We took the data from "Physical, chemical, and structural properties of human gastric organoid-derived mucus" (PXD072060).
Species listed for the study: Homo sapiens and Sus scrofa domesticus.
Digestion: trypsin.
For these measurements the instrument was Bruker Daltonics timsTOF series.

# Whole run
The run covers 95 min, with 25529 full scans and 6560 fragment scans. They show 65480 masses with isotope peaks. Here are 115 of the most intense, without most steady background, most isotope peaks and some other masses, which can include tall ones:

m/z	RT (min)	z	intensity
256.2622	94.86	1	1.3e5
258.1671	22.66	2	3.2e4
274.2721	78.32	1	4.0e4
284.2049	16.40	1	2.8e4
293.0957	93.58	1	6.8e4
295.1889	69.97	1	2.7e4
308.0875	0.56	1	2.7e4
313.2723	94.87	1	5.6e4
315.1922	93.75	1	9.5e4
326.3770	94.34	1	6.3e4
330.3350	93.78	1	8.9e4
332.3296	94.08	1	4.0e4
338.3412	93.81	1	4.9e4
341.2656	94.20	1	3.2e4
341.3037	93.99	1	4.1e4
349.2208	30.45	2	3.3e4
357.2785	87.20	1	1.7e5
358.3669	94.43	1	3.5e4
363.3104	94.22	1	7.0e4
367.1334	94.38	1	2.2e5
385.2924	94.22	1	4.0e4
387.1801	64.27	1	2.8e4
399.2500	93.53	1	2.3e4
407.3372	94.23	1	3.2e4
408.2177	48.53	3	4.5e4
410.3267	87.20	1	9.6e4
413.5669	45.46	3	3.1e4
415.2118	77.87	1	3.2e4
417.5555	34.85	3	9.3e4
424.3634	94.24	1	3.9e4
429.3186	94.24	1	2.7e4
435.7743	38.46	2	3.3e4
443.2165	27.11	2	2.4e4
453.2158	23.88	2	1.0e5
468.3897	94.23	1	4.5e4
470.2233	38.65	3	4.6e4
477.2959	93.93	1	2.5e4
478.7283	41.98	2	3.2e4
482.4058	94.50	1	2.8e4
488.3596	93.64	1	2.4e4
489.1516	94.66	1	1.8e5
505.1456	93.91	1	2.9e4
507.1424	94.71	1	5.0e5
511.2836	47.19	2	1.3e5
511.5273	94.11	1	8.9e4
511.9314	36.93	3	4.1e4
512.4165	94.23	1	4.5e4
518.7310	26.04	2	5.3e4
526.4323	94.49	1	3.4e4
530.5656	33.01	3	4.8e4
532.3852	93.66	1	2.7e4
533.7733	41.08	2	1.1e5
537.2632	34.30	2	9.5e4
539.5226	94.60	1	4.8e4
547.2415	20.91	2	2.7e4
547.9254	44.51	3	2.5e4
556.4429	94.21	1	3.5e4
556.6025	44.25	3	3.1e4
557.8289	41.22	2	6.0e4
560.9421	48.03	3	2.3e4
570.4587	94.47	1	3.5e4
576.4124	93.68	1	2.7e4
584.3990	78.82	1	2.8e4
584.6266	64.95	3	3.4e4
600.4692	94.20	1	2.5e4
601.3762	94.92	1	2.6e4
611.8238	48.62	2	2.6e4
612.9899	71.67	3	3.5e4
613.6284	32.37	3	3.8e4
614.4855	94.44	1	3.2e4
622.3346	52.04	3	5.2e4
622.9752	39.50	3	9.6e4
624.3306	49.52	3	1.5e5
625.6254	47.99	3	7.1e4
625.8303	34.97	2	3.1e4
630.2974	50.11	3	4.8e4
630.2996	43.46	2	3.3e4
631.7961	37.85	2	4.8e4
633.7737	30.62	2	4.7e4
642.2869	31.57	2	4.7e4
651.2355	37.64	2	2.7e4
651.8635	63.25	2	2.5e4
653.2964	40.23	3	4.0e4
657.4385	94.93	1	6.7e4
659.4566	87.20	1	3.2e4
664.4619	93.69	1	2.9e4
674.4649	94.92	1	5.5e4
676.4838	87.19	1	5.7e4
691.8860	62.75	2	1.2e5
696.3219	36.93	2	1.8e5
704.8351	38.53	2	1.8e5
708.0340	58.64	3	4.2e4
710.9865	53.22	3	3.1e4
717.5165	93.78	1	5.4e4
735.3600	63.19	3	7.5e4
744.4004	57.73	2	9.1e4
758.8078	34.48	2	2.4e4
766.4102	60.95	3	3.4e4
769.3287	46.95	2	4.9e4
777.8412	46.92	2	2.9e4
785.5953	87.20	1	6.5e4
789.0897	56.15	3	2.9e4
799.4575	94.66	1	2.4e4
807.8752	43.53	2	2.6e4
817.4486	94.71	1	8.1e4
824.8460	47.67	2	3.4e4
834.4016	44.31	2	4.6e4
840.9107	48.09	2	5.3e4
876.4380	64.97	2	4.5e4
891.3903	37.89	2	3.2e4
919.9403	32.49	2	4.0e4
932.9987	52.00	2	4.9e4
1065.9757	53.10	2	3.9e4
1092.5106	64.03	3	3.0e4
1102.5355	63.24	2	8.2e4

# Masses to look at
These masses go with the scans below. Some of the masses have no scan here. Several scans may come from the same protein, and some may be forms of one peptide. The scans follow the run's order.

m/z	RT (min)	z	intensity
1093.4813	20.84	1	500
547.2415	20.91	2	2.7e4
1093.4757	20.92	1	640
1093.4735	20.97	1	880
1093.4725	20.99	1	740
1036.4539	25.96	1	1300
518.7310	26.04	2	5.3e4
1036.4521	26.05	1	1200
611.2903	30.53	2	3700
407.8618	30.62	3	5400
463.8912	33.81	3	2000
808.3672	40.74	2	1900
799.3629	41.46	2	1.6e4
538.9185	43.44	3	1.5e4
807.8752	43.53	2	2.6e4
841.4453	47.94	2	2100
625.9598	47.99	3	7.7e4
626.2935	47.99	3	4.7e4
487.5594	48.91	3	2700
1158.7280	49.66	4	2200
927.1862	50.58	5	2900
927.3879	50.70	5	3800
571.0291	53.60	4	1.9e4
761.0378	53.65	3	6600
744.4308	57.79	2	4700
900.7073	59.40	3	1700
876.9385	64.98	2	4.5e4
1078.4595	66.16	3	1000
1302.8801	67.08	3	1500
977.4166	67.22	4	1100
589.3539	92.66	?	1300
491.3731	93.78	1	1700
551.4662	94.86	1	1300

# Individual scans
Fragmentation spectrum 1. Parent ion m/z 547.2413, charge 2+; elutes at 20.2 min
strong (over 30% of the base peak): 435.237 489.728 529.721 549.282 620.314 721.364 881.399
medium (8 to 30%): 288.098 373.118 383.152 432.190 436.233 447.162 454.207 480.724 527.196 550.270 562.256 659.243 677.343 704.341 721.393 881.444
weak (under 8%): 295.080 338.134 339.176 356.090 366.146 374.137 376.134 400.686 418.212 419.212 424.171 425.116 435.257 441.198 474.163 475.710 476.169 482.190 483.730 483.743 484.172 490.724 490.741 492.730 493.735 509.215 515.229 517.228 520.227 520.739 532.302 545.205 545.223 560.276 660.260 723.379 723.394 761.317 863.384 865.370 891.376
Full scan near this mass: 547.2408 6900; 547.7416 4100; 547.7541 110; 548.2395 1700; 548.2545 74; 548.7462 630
Candidate: DPC[Carbamidomethyl]TANPYR
Est. probability: 99%
Assigned peaks: 373.118 [b3], 418.212 [y3-NH3], 432.190 [y7-H2O++], 435.237 [y3], 441.198 [y7++], 474.163 [b4], 480.724 [y8-H2O++], 489.728 [y8++], 527.196 [b5-H2O], 545.205 [b5], 549.282 [y4], 620.314 [y5], 659.243 [b6], 704.341 [y6-NH3], 721.364 [y6], 863.384 [y7-H2O], 881.399 [y7]

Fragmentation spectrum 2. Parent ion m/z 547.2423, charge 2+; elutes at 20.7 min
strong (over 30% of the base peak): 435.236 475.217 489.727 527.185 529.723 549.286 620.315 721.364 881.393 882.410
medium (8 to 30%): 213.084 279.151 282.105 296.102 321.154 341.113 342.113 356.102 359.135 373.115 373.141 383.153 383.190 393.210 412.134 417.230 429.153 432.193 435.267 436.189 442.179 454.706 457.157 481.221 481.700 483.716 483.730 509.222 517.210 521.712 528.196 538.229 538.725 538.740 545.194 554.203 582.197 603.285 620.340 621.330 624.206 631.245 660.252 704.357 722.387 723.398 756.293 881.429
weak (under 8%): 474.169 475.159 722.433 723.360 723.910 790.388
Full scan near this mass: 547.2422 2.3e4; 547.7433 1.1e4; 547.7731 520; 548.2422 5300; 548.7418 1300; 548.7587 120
The same precursor as scan 1. Shared peaks include that scan's b4, b5, y3, y4, y5, y6, y7 and y8++.
Candidate: DPC[Carbamidomethyl]TANPYR
Est. probability: 99%
Assigned peaks: 213.084 [b2], 321.154 [y2-NH3], 373.115 [b3], 432.193 [y7-H2O++], 435.236 [y3], 474.169 [b4], 481.221 [y8-NH3++], 489.727 [y8++], 517.210 [a5], 527.185 [b5-H2O], 538.229 [p-H2O++], 538.725 [p-NH3++], 545.194 [b5], 549.286 [y4], 603.285 [y5-NH3], 620.315 [y5], 721.364 [y6], 756.293 [b7], 881.393 [y7]

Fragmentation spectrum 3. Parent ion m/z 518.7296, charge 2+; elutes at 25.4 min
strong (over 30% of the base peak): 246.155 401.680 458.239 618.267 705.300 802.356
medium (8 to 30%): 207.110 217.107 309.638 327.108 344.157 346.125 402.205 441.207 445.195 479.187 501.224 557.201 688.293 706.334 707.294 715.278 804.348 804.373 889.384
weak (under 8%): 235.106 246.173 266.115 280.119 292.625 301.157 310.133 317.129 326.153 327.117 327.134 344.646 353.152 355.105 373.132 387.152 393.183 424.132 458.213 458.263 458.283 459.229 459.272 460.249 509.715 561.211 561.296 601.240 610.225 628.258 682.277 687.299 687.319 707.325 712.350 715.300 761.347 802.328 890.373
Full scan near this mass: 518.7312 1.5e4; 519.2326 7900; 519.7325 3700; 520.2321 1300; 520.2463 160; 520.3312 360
Candidate: FSPSC[Carbamidomethyl]PDAR
Est. probability: 99%
Assigned peaks: 207.110 [a2], 235.106 [b2], 246.155 [y2], 309.638 [y5++], 344.157 [y3-NH3], 344.646 [y6-NH3++], 353.152 [y6++], 401.680 [y7++], 441.207 [y4-NH3], 445.195 [y8++], 458.239 [y4], 557.201 [internal PSC[Carbamidomethyl]PD], 561.211 [b5-H2O], 601.240 [y5-NH3], 618.267 [y5], 687.299 [y6-H2O], 705.300 [y6], 802.356 [y7], 889.384 [y8]

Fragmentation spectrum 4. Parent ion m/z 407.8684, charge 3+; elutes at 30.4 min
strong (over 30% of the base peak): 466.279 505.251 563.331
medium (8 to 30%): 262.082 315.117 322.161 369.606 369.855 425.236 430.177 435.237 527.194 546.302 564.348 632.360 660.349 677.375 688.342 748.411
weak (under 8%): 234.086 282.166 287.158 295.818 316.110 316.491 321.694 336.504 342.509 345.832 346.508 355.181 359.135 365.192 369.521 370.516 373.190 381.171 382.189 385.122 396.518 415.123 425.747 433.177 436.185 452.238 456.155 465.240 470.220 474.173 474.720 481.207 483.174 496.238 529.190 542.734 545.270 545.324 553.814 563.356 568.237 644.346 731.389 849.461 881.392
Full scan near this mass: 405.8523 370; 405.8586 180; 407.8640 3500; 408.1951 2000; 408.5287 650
Relative to scan 2, this peptide measures about 128.11 Da heavier. The peaks in common include scan 2's b4. Shifted by that mass: that scan's y5 to 748.411 (y6 here), y6 to 849.461 (y7 here).
Candidate: DPC[Carbamidomethyl]TANPYRK
Est. probability: 90%
Assigned peaks: 282.166 [y4++], 369.521 [y9+++], 369.855 [y9+++ M+1], 425.236 [y7++], 430.177 [internal PC[Carbamidomethyl]TA], 456.155 [b4-H2O], 466.279 [y3], 474.173 [b4], 496.238 [y8-H2O++], 505.251 [y8++], 527.194 [b5-H2O], 545.270 [y9-NH3++], 545.324 [y4-H2O], 546.302 [y4-NH3], 563.331 [y4], 660.349 [y5-NH3], 677.375 [y5], 731.389 [y6-NH3], 748.411 [y6], 849.461 [y7]

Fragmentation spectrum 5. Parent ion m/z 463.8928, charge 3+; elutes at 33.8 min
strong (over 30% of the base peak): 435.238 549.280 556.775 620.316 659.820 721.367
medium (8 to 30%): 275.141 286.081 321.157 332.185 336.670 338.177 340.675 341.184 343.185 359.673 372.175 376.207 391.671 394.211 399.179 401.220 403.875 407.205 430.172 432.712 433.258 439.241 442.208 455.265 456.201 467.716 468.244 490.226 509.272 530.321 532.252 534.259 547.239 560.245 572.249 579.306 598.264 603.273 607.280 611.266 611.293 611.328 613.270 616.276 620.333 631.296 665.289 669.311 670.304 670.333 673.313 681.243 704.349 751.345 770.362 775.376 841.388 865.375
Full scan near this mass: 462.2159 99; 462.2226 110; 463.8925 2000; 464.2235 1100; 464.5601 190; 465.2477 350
Against scan 2, the neutral mass is about 296.19 Da heavier. Recurring here: scan 2's y3, y4, y5 and y6. Shifted by that mass: scan 2's b2 to 509.272 (b5 here), b3 to 669.311 (b6 here), b4 to 770.362 (b7 here), b5 to 841.388 (b8 here).
Candidate: APKDPC[Carbamidomethyl]TANPYR
Est. probability: 99%
Assigned peaks: 275.141 [y4++], 321.157 [y2-NH3], 338.177 [y2], 341.184 [internal PKD], 394.211 [b4-H2O], 435.238 [y3], 509.272 [b5], 532.252 [y4-NH3], 547.239 [y9++], 549.280 [y4], 598.264 [internal PKDPC[Carbamidomethyl]], 611.293 [y10++], 620.316 [y5], 659.820 [y11++], 669.311 [b6], 704.349 [y6-NH3], 721.367 [y6], 770.362 [b7], 841.388 [b8]

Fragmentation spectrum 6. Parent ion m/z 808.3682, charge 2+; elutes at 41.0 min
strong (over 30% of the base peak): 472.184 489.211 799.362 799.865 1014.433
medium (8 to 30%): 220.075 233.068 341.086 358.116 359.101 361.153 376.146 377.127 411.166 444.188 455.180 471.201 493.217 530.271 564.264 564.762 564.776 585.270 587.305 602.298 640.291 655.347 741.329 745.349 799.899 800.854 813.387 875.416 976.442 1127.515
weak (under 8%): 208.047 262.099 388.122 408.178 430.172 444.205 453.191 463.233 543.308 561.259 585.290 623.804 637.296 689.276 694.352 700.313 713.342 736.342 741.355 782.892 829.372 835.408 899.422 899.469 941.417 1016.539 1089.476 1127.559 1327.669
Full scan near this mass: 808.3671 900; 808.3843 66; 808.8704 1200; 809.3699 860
Candidate: QC[Carbamidomethyl]SIIN[Deamidated]SATFSAC[Carbamidomethyl]R
Est. probability: 75%
Lower-ranked matches: other (confidence 25%)
Assigned peaks: 358.116 [b3-H2O], 359.101 [b3-NH3], 361.153 [internal C[Carbamidomethyl]SI], 471.201 [b4-H2O], 472.184 [b4-NH3], 489.211 [b4], 493.217 [y4], 564.264 [y10++], 564.762 [y10++ M+1], 585.270 [b5-NH3], 602.298 [b5], 640.291 [y5], 741.329 [y6], 799.362 [p-H2O++], 799.865 [p-NH3++], 976.442 [b9], 1014.433 [y9], 1127.515 [y10]

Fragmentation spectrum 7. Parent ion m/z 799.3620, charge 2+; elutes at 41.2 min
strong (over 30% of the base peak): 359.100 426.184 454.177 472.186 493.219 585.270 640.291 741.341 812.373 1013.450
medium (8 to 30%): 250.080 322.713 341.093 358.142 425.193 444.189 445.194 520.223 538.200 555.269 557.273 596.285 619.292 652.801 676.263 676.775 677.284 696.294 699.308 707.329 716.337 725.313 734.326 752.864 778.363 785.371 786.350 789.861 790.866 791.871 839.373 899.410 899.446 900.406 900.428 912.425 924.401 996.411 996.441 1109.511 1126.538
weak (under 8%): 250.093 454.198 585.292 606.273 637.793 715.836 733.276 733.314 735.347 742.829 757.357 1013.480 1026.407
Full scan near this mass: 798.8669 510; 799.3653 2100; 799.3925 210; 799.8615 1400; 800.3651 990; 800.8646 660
Candidate: [Gln->pyro-Glu]-QC[Carbamidomethyl]SIINSATFSAC[Carbamidomethyl]R
Est. probability: 99%
Assigned peaks: 341.093 [b3-H2O], 359.100 [b3], 444.189 [a4], 454.177 [b4-H2O], 472.186 [b4], 493.219 [y4], 557.273 [a5], 585.270 [b5], 640.291 [y5], 699.308 [b6], 741.341 [y6], 786.350 [b7], 812.373 [y7], 839.373 [b8-H2O], 899.410 [y8], 900.406 [y8 M+1], 996.411 [y9-NH3], 1013.450 [y9], 1109.511 [y10-NH3], 1126.538 [y10]

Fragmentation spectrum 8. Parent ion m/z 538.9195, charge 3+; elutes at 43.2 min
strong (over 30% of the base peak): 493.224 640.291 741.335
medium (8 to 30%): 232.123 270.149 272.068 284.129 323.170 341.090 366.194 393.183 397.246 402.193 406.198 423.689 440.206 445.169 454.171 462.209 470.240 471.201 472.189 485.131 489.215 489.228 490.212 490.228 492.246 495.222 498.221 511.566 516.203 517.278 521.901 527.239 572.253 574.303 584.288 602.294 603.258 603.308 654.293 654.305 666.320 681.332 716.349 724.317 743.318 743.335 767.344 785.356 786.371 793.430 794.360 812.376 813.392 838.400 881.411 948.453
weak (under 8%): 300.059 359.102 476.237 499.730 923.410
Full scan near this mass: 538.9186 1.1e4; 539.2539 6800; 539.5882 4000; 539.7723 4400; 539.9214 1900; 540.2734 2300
Compared with scan 7, this peptide measures about 17.03 Da heavier. The peaks in common include scan 7's y4, y5, y6 and y7. Shifted by that mass: that scan's b4 to 489.215, b5 to 602.294, b6 to 716.349.
Candidate: QC[Carbamidomethyl]SIINSATFSAC[Carbamidomethyl]R
Est. probability: 99%
Assigned peaks: 272.068 [b2-NH3], 359.102 [b3-NH3], 471.201 [b4-H2O], 472.189 [b4-NH3], 489.215 [b4], 493.224 [y4], 498.221 [y9-H2O++], 574.303 [a5], 584.288 [b5-H2O], 602.294 [b5], 640.291 [y5], 716.349 [b6], 724.317 [y6-NH3], 741.335 [y6], 785.356 [b7-H2O], 794.360 [y7-H2O], 812.376 [y7], 881.411 [y8-H2O]

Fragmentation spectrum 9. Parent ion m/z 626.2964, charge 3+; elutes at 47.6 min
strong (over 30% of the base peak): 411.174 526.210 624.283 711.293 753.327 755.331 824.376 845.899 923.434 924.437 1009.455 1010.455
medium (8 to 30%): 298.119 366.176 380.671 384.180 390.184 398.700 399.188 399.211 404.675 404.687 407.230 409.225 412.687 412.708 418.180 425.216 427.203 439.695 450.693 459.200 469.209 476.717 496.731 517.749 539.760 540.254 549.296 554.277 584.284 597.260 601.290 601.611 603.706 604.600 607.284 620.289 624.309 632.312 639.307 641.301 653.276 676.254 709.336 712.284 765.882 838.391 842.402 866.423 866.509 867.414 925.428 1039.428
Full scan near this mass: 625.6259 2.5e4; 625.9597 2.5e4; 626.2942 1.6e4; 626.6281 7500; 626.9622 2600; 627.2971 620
Candidate: GQC[Carbamidomethyl]LHDIQGLEGC[Carbamidomethyl]YPK at M+2
Est. probability: 98%
Assigned peaks: 366.176 [internal LHD], 407.230 [y3], 412.687 [b7++], 459.200 [b4], 476.717 [b8++], 526.210 [internal C[Carbamidomethyl]LHD], 624.283 [y5], 711.293 [b6], 753.327 [y6], 824.376 [b7], 923.434 [y8], 924.437 [y8 M+1], 1009.455 [b9], 1010.455 [b9 M+1]

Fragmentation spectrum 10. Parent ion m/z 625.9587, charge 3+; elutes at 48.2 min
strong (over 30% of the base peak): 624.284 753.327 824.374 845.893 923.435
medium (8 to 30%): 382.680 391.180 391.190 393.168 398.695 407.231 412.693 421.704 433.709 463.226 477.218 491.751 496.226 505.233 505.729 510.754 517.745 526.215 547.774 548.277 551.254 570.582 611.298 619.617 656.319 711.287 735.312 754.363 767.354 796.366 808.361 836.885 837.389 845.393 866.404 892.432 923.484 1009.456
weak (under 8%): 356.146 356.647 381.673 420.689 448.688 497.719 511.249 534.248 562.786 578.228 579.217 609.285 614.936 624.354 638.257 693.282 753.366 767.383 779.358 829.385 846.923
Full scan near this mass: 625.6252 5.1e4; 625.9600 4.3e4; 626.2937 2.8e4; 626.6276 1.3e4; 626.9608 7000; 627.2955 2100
Candidate: GQC[Carbamidomethyl]LHDIQGLEGC[Carbamidomethyl]YPK at M+1
Est. probability: 99%
Assigned peaks: 356.146 [b6++], 356.647 [b6++ M+1], 407.231 [y3], 412.693 [b7++], 433.709 [y7++], 496.226 [b9-H2O++], 505.233 [b9++], 619.617 [p-H2O+++], 624.284 [y5], 693.282 [b6-H2O], 711.287 [b6], 735.312 [y6-H2O], 753.327 [y6], 824.374 [b7], 836.885 [y14-NH3++], 837.389 [y14-NH3++ M+1], 845.393 [y14++], 845.893 [y14++ M+1], 866.404 [y7], 923.435 [y8], 1009.456 [b9]

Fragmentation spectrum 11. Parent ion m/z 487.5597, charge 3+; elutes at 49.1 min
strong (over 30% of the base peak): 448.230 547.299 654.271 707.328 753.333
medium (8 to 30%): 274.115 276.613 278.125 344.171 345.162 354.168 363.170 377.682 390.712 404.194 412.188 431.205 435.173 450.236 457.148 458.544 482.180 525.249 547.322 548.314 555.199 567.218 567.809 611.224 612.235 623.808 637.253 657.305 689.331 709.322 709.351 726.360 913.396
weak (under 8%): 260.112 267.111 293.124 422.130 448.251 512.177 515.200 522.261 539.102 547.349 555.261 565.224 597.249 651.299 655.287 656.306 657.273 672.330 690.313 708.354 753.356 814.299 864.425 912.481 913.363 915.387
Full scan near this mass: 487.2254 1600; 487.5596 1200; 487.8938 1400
Candidate: AC[Carbamidomethyl]HEVGVC[Carbamidomethyl]VSWR at M+1
Est. probability: 90%
Assigned peaks: 267.111 [internal HE], 344.171 [y2-NH3], 345.162 [y5-H2O++], 354.168 [y5++], 431.205 [y3-NH3], 448.230 [y3], 547.299 [y4], 597.249 [b5], 654.271 [b6], 707.328 [y5], 753.333 [b7], 913.363 [b8]

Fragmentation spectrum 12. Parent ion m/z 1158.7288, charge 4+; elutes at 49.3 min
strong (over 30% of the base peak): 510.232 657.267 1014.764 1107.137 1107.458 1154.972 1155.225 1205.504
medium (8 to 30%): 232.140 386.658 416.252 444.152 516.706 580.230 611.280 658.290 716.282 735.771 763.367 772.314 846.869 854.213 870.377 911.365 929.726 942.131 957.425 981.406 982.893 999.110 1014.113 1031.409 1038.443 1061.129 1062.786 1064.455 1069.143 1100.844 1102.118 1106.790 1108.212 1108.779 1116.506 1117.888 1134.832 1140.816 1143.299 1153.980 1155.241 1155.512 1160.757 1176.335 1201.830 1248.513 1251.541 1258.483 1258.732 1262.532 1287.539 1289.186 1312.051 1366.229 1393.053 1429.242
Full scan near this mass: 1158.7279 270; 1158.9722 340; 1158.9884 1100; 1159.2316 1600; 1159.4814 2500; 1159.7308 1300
Candidate: TYRPGSTVPSDENC[Carbamidomethyl]HSC[Carbamidomethyl]VC[Carbamidomethyl]TVSGVQC[Carbamidomethyl]TYDPDAC[Carbamidomethyl]VC[Carbamidomethyl]TYDGR at M+1
Est. probability: 55%
Lower-ranked matches: other (confidence 45%)
Assigned peaks: 232.140 [y2], 444.152 [internal PDAC[Carbamidomethyl]], 510.232 [y4], 611.280 [y5], 657.267 [y11++], 763.367 [b7], 870.377 [y7], 1031.409 [y17-H2O++], 1106.790 [b29+++], 1153.980 [p-H2O++++], 1154.972 [b20++], 1287.539 [b34+++]

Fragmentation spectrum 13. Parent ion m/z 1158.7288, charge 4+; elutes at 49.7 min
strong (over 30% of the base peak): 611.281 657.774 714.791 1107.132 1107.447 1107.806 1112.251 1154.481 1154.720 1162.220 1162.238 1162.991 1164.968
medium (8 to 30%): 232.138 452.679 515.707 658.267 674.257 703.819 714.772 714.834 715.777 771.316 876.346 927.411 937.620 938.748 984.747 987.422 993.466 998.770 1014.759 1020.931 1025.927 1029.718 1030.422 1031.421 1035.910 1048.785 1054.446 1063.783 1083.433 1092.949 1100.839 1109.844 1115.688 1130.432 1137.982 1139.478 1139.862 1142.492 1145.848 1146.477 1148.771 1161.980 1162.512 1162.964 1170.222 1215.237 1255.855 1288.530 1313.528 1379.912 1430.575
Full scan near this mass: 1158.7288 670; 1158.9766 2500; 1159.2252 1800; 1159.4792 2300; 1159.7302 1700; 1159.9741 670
Candidate: TYRPGSTVPSDENC[Carbamidomethyl]HSC[Carbamidomethyl]VC[Carbamidomethyl]TVSGVQC[Carbamidomethyl]TYDPDAC[Carbamidomethyl]VC[Carbamidomethyl]TYDGR at M+1
Est. probability: 35%
Lower-ranked matches: TYRPGSTVPSDEN[Deamidated]C[Carbamidomethyl]HSC[Carbamidomethyl]VC[Carbamidomethyl]TVSGVQC[Carbamidomethyl]TYDPDAC[Carbamidomethyl]VC[Carbamidomethyl]TYDGR (confidence 10%); other (confidence 55%)
The 1 Da shift has two readings: isotope or deamidation.
Assigned peaks under the best match: 232.138 [y2], 515.707 [y8++], 611.281 [y5], 714.772 [y12++], 771.316 [y6], 1030.422 [y8], 1031.421 [y17-H2O++], 1083.433 [y9-H2O], 1146.477 [b20-NH3++], 1161.980 [y20++], 1313.528 [y11]

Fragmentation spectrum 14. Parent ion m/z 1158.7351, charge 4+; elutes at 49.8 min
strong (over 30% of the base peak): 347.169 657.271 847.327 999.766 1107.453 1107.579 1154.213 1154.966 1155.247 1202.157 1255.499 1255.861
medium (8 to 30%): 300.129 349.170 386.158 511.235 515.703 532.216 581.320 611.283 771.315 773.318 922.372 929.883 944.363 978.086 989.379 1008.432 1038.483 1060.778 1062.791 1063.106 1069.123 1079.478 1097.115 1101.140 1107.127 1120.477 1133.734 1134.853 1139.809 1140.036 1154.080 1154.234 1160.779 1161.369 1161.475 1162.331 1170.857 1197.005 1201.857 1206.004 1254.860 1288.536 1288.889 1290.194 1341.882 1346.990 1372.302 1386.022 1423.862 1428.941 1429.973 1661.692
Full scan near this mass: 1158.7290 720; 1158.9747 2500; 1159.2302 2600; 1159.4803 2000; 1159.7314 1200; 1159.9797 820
Candidate: TYRPGSTVPSDENC[Carbamidomethyl]HSC[Carbamidomethyl]VC[Carbamidomethyl]TVSGVQC[Carbamidomethyl]TYDPDAC[Carbamidomethyl]VC[Carbamidomethyl]TYDGR at M+1
Est. probability: 25%
Lower-ranked matches: other (confidence 75%)
Assigned peaks: 347.169 [y3], 386.158 [y6++], 515.703 [y8++], 611.283 [y5], 657.271 [y11++], 771.315 [y6], 1154.213 [p-NH3++++], 1154.966 [b20++], 1290.194 [y33+++], 1428.941 [b37+++]

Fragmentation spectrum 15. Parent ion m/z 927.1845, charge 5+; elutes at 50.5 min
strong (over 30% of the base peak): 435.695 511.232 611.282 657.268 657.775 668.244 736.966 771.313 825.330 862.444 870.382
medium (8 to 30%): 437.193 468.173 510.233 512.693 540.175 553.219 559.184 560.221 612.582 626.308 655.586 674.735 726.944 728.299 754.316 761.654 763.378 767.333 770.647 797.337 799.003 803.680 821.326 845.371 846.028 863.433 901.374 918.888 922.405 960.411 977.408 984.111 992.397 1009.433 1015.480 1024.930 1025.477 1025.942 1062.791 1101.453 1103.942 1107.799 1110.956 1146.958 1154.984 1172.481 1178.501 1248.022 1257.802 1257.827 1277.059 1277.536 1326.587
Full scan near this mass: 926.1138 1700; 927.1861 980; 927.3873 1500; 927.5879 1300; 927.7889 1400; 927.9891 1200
Candidate: TYRPGSTVPSDENC[Carbamidomethyl]HSC[Carbamidomethyl]VC[Carbamidomethyl]TVSGVQC[Carbamidomethyl]TYDPDAC[Carbamidomethyl]VC[Carbamidomethyl]TYDGR at M+1
Est. probability: 65%
Lower-ranked matches: TYRPGSTVPSDEN[Deamidated]C[Carbamidomethyl]HSC[Carbamidomethyl]VC[Carbamidomethyl]TVSGVQC[Carbamidomethyl]TYDPDAC[Carbamidomethyl]VC[Carbamidomethyl]TYDGR (confidence 20%); other (confidence 15%)
The 1 Da shift has two readings: isotope or deamidation.
Assigned peaks under the best match: 435.695 [y7++], 510.233 [y4], 540.175 [internal C[Carbamidomethyl]TYD], 611.282 [y5], 657.268 [y11++], 657.775 [y11++ M+1], 763.378 [b7], 771.313 [y6], 862.444 [b8], 870.382 [y7], 1101.453 [y9], 1103.942 [y19-NH3++], 1154.984 [b20++], 1248.022 [b22++]

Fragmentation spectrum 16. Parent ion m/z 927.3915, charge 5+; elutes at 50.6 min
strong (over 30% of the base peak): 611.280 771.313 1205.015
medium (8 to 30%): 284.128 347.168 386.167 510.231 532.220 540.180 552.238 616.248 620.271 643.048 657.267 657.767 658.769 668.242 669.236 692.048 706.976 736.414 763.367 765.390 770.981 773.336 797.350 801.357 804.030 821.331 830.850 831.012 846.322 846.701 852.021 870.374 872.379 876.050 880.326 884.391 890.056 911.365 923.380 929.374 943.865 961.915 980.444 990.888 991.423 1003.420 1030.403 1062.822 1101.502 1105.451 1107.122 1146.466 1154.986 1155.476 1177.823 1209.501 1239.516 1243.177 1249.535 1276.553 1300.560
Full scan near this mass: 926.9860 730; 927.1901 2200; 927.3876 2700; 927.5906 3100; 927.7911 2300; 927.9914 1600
Candidate: TYRPGSTVPSDENC[Carbamidomethyl]HSC[Carbamidomethyl]VC[Carbamidomethyl]TVSGVQC[Carbamidomethyl]TYDPDAC[Carbamidomethyl]VC[Carbamidomethyl]TYDGR at M+2
Est. probability: 70%
Lower-ranked matches: TYRPGSTVPSDEN[Deamidated]C[Carbamidomethyl]HSC[Carbamidomethyl]VC[Carbamidomethyl]TVSGVQC[Carbamidomethyl]TYDPDAC[Carbamidomethyl]VC[Carbamidomethyl]TYDGR at M+1 (confidence 20%)
The 1 Da shift has two readings: isotope or deamidation.
Assigned peaks under the best match: 347.168 [y3], 510.231 [y4], 540.180 [internal C[Carbamidomethyl]TYD], 611.280 [y5], 657.267 [y11++], 657.767 [y11++ M+1], 763.367 [b7], 771.313 [y6], 870.374 [y7], 884.391 [b24+++], 923.380 [p-H2O^5], 990.888 [y16++], 1030.403 [y8], 1146.466 [b20-NH3++], 1154.986 [b20++], 1239.516 [b22-NH3++], 1276.553 [b23++]

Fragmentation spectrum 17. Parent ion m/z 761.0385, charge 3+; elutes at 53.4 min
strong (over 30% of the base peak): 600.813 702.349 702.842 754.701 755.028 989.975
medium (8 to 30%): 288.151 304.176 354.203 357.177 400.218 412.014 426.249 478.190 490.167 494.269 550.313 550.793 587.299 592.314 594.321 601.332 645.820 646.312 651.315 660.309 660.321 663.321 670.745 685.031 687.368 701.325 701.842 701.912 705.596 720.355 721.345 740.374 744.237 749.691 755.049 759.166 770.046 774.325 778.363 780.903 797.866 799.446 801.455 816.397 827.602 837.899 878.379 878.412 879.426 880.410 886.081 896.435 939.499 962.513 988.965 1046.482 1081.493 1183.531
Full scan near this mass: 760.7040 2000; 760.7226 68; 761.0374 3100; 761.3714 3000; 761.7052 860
Candidate: FRPGEVIYHTSDGTGGC[Carbamidomethyl]ISAR at M+1
Est. probability: 99%
Assigned peaks: 304.176 [b2], 587.299 [b5], 600.813 [b10++], 663.321 [y6], 701.842 [b12++], 702.349 [b12++ M+1], 720.355 [y7], 721.345 [b13-H2O++], 754.701 [p-H2O+++], 755.028 [p-NH3+++], 797.866 [y15++], 799.446 [b7], 837.899 [b16++], 878.412 [y9], 962.513 [b8], 988.965 [y19++]

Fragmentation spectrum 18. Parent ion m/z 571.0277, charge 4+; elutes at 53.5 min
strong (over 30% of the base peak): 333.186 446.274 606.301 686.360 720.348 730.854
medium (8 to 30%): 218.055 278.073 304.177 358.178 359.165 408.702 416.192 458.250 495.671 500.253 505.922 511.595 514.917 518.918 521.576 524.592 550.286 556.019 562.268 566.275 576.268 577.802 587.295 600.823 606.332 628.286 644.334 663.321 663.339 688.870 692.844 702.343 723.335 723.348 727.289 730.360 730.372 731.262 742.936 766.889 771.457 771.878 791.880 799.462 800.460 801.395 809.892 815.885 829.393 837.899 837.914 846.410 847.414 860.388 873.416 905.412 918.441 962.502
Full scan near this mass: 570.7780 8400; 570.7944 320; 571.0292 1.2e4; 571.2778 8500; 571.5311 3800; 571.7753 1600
Candidate: FRPGEVIYHTSDGTGGC[Carbamidomethyl]ISAR at M+1
Est. probability: 99%
Assigned peaks: 304.177 [b2], 333.186 [y3], 446.274 [y4], 458.250 [b4], 550.286 [b9++], 566.275 [p-H2O++++], 587.295 [b5], 600.823 [b10++], 606.301 [y5], 644.334 [b11++], 663.321 [y6], 686.360 [b6], 692.844 [b12-H2O++], 702.343 [y7-H2O], 720.348 [y7], 730.360 [b13++], 771.457 [a7], 771.878 [b14-H2O++], 799.462 [b7], 800.460 [b7 M+1], 829.393 [b16-NH3++], 837.899 [b16++], 847.414 [y16++], 860.388 [y9-H2O], 962.502 [b8]

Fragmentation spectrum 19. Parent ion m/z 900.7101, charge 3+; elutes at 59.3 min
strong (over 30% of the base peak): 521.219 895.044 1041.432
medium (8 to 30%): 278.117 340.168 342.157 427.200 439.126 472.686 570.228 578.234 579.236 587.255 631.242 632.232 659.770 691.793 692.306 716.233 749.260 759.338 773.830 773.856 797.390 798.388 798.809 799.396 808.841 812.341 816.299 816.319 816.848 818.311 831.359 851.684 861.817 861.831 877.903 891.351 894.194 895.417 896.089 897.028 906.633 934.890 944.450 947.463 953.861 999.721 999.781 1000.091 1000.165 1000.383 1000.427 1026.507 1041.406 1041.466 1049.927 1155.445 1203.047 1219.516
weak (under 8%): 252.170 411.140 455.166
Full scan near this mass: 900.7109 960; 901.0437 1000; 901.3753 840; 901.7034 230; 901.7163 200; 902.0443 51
Candidate: TPDIC[Carbamidomethyl]PLFC[Carbamidomethyl]DYYNPQGQC[Carbamidomethyl]EWH
Est. probability: 99%
Assigned peaks: 342.157 [y2], 439.126 [internal C[Carbamidomethyl]DY], 472.686 [y7++], 521.219 [y8++], 578.234 [y9++], 587.255 [b5], 631.242 [y4], 659.770 [y10++], 797.390 [b7], 798.809 [y12++], 816.299 [y6], 895.044 [p-NH3+++], 944.450 [b8], 1000.383 [y15-NH3++], 1041.432 [y8], 1155.445 [y9], 1219.516 [b10]

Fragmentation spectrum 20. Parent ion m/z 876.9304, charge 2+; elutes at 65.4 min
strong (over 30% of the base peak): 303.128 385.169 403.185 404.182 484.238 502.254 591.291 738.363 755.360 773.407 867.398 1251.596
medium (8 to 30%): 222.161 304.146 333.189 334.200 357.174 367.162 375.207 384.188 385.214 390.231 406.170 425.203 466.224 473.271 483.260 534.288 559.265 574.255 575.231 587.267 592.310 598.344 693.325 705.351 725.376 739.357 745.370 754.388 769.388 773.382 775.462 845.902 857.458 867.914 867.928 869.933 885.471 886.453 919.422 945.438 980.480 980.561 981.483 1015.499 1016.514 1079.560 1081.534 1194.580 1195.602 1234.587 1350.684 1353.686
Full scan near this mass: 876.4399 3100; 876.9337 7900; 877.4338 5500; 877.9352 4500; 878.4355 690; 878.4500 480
Candidate: SQ[Deamidated]SVVGDVLEFGNSWK
Est. probability: 90%
Assigned peaks: 333.189 [y2], 385.169 [b4-H2O], 403.185 [b4], 484.238 [b5-H2O], 502.254 [b5], 559.265 [b6], 574.255 [y5-NH3], 591.291 [y5], 725.376 [y13++], 738.363 [y6], 755.360 [b8-H2O], 773.382 [b8], 867.398 [y7], 867.914 [p-H2O++], 886.453 [b9], 980.480 [y8], 1015.499 [b10], 1079.560 [y9], 1194.580 [y10], 1234.587 [y11-NH3], 1251.596 [y11], 1350.684 [y12]

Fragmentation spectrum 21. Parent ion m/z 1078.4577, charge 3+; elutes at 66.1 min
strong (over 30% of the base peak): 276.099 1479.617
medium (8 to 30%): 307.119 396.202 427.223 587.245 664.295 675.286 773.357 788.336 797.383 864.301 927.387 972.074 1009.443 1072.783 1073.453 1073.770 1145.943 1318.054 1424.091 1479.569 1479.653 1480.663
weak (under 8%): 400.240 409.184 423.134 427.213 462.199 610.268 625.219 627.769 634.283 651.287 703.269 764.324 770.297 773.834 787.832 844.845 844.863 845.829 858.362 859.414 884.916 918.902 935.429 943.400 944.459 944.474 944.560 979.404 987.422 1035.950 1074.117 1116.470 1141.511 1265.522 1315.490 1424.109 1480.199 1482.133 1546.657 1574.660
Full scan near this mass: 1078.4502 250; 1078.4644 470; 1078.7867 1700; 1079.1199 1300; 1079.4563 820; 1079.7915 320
Against scan 19, the neutral mass is about 533.24 Da heavier. Recurring here: that scan's b5, b7 and b8. Shifted by that mass, divided by the ion's charge: scan 19's y8 to 1574.660 (y12 here), y8++ to 787.832 (y12++ here), y9++ to 844.845 (y13++ here).
Candidate: TPDIC[Carbamidomethyl]PLFC[Carbamidomethyl]DYYNPQGQC[Carbamidomethyl]EWHYLPC[Carbamidomethyl]
Est. probability: 80%
Lower-ranked matches: other (confidence 20%)
Assigned peaks: 276.099 [y2], 423.134 [internal FC[Carbamidomethyl]D], 427.223 [b4], 587.245 [b5], 675.286 [y10++], 787.832 [y12++], 788.336 [y12++ M+1], 797.383 [b7], 844.845 [y13++], 944.459 [b8], 1072.783 [p-NH3+++], 1479.617 [b23++], 1574.660 [y12]

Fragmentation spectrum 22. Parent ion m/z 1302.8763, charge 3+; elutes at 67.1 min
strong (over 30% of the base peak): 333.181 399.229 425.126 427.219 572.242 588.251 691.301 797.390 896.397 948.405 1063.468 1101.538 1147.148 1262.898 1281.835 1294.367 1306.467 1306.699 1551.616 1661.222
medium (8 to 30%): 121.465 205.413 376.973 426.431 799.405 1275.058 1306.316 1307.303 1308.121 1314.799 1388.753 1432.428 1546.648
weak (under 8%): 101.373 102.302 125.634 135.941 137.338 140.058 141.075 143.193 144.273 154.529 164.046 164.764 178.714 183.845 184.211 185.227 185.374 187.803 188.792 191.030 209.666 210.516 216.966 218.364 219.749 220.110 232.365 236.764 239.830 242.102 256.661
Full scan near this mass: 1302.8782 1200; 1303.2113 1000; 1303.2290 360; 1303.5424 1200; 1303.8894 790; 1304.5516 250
Candidate: TPDIC[Carbamidomethyl]PLFC[Carbamidomethyl]DYYNPQGQC[Carbamidomethyl]EWHYLPC[Carbamidomethyl]GAPC[Carbamidomethyl]MR at M+1
Est. probability: 30%
Lower-ranked matches: TPDIC[Carbamidomethyl]PLFC[Carbamidomethyl]DYYN[Deamidated]PQGQC[Carbamidomethyl]EWHYLPC[Carbamidomethyl]GAPC[Carbamidomethyl]MR (confidence 15%); TPDIC[Carbamidomethyl]PLFC[Carbamidomethyl]DYYNPQGQ[Deamidated]C[Carbamidomethyl]EWHYLPC[Carbamidomethyl]GAPC[Carbamidomethyl]MR (confidence 5%); TPDIC[Carbamidomethyl]PLFC[Carbamidomethyl]DYYNPQ[Deamidated]GQC[Carbamidomethyl]EWHYLPC[Carbamidomethyl]GAPC[Carbamidomethyl]MR (confidence 5%); other (confidence 45%)
The 1 Da shift has two readings: isotope or deamidation.
Assigned peaks under the best match: 427.219 [b4], 691.301 [y6], 797.390 [b7]

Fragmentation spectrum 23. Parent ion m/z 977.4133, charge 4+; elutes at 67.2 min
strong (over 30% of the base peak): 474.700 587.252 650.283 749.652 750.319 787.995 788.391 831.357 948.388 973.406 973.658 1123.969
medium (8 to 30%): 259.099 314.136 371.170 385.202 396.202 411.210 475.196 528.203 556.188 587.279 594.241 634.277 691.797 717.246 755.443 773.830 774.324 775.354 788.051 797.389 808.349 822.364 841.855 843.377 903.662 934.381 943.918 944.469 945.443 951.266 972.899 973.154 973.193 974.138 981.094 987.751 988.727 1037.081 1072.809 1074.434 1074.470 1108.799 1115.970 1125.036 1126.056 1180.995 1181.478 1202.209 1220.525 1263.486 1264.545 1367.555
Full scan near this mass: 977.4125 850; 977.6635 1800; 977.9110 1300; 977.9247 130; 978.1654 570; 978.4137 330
Candidate: TPDIC[Carbamidomethyl]PLFC[Carbamidomethyl]DYYNPQGQC[Carbamidomethyl]EWHYLPC[Carbamidomethyl]GAPC[Carbamidomethyl]MR at M+1
Est. probability: 85%
Lower-ranked matches: other (confidence 15%)
Assigned peaks: 314.136 [b3], 474.700 [y8++], 587.252 [b5], 634.277 [y5], 749.652 [y18+++], 797.389 [b7], 944.469 [b8], 948.388 [y8], 972.899 [p-NH3++++], 973.154 [p-NH3++++ M+1], 973.406 [p-NH3++++ M+2], 973.658 [p-NH3++++ M+3], 1037.081 [y24+++], 1123.969 [y18++], 1180.995 [y19++]

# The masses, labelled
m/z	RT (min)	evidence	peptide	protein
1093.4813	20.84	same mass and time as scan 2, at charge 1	DPC[Carbamidomethyl]TANPYR	Mucin-5AC (A0A4X1UH20)
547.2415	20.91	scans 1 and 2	DPC[Carbamidomethyl]TANPYR	Mucin-5AC (A0A4X1UH20)
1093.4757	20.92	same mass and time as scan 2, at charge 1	DPC[Carbamidomethyl]TANPYR	Mucin-5AC (A0A4X1UH20)
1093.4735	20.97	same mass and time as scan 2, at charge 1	DPC[Carbamidomethyl]TANPYR	Mucin-5AC (A0A4X1UH20)
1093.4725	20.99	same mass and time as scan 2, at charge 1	DPC[Carbamidomethyl]TANPYR	Mucin-5AC (A0A4X1UH20)
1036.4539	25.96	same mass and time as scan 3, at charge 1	FSPSC[Carbamidomethyl]PDAR	Mucin-5AC (A0A4X1UH20)
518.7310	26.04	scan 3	FSPSC[Carbamidomethyl]PDAR	Mucin-5AC (A0A4X1UH20)
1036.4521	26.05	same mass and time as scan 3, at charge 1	FSPSC[Carbamidomethyl]PDAR	Mucin-5AC (A0A4X1UH20)
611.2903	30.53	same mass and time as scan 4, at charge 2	DPC[Carbamidomethyl]TANPYRK	Mucin-5AC (A0A4X1UH20)
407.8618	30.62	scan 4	DPC[Carbamidomethyl]TANPYRK	Mucin-5AC (A0A4X1UH20)
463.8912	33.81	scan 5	APKDPC[Carbamidomethyl]TANPYR	Mucin-5AC (A0A4X1UH20)
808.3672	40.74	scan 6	QC[Carbamidomethyl]SIIN[Deamidated]SATFSAC[Carbamidomethyl]R (uncertain)	Mucin-5AC (A0A4X1UH20), if the peptide is right
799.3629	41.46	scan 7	[Gln->pyro-Glu]-QC[Carbamidomethyl]SIINSATFSAC[Carbamidomethyl]R	Mucin-5AC (A0A4X1UH20)
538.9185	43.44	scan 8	QC[Carbamidomethyl]SIINSATFSAC[Carbamidomethyl]R	Mucin-5AC (A0A4X1UH20)
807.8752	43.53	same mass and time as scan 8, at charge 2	QC[Carbamidomethyl]SIINSATFSAC[Carbamidomethyl]R	Mucin-5AC (A0A4X1UH20)
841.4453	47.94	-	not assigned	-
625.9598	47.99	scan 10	GQC[Carbamidomethyl]LHDIQGLEGC[Carbamidomethyl]YPK at M+1	Mucin-5AC (A0A4X1UH20)
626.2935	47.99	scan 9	GQC[Carbamidomethyl]LHDIQGLEGC[Carbamidomethyl]YPK at M+2	Mucin-5AC (A0A4X1UH20)
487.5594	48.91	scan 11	AC[Carbamidomethyl]HEVGVC[Carbamidomethyl]VSWR at M+1	Mucin-5AC (A0A4X1UH20)
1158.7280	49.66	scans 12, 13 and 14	TYRPGSTVPSDENC[Carbamidomethyl]HSC[Carbamidomethyl]VC[Carbamidomethyl]TVSGVQC[Carbamidomethyl]TYDPDAC[Carbamidomethyl]VC[Carbamidomethyl]TYDGR at M+1 (uncertain)	Mucin-5AC (A0A4X1UH20), if the peptide is right
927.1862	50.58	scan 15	TYRPGSTVPSDENC[Carbamidomethyl]HSC[Carbamidomethyl]VC[Carbamidomethyl]TVSGVQC[Carbamidomethyl]TYDPDAC[Carbamidomethyl]VC[Carbamidomethyl]TYDGR at M+1 (uncertain)	Mucin-5AC (A0A4X1UH20)
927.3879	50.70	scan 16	TYRPGSTVPSDENC[Carbamidomethyl]HSC[Carbamidomethyl]VC[Carbamidomethyl]TVSGVQC[Carbamidomethyl]TYDPDAC[Carbamidomethyl]VC[Carbamidomethyl]TYDGR at M+2 (uncertain)	Mucin-5AC (A0A4X1UH20)
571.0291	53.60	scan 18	FRPGEVIYHTSDGTGGC[Carbamidomethyl]ISAR at M+1	Mucin-5AC (A0A4X1UH20)
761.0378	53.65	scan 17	FRPGEVIYHTSDGTGGC[Carbamidomethyl]ISAR at M+1	Mucin-5AC (A0A4X1UH20)
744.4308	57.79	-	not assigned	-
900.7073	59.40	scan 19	TPDIC[Carbamidomethyl]PLFC[Carbamidomethyl]DYYNPQGQC[Carbamidomethyl]EWH	Mucin-5AC (A0A4X1UH20)
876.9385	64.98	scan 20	SQ[Deamidated]SVVGDVLEFGNSWK	Mucin-5AC (A0A4X1UH20)
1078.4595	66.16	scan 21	TPDIC[Carbamidomethyl]PLFC[Carbamidomethyl]DYYNPQGQC[Carbamidomethyl]EWHYLPC[Carbamidomethyl] (uncertain)	Mucin-5AC (A0A4X1UH20), if the peptide is right
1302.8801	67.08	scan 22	TPDIC[Carbamidomethyl]PLFC[Carbamidomethyl]DYYNPQGQC[Carbamidomethyl]EWHYLPC[Carbamidomethyl]GAPC[Carbamidomethyl]MR at M+1 (only a guess)	Mucin-5AC (A0A4X1UH20), if the peptide is right
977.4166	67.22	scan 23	TPDIC[Carbamidomethyl]PLFC[Carbamidomethyl]DYYNPQGQC[Carbamidomethyl]EWHYLPC[Carbamidomethyl]GAPC[Carbamidomethyl]MR at M+1	Mucin-5AC (A0A4X1UH20)
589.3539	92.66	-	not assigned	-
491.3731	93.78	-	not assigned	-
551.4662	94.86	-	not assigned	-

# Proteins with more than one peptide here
- Scans 1, 2, 3, 4, 5, 7, 8, 9, 10, 11, 15, 16, 17, 18, 19, 20 and 23: 12 peptides of Mucin-5AC (A0A4X1UH20, Sus scrofa). These scans cover residues 1014-1051, 1057-1070, 1108-1150, 1157-1172, 1206-1245 and 1247-1267 of its 3404 residues. Scans 6, 12, 13, 14, 21 and 22 may belong here too.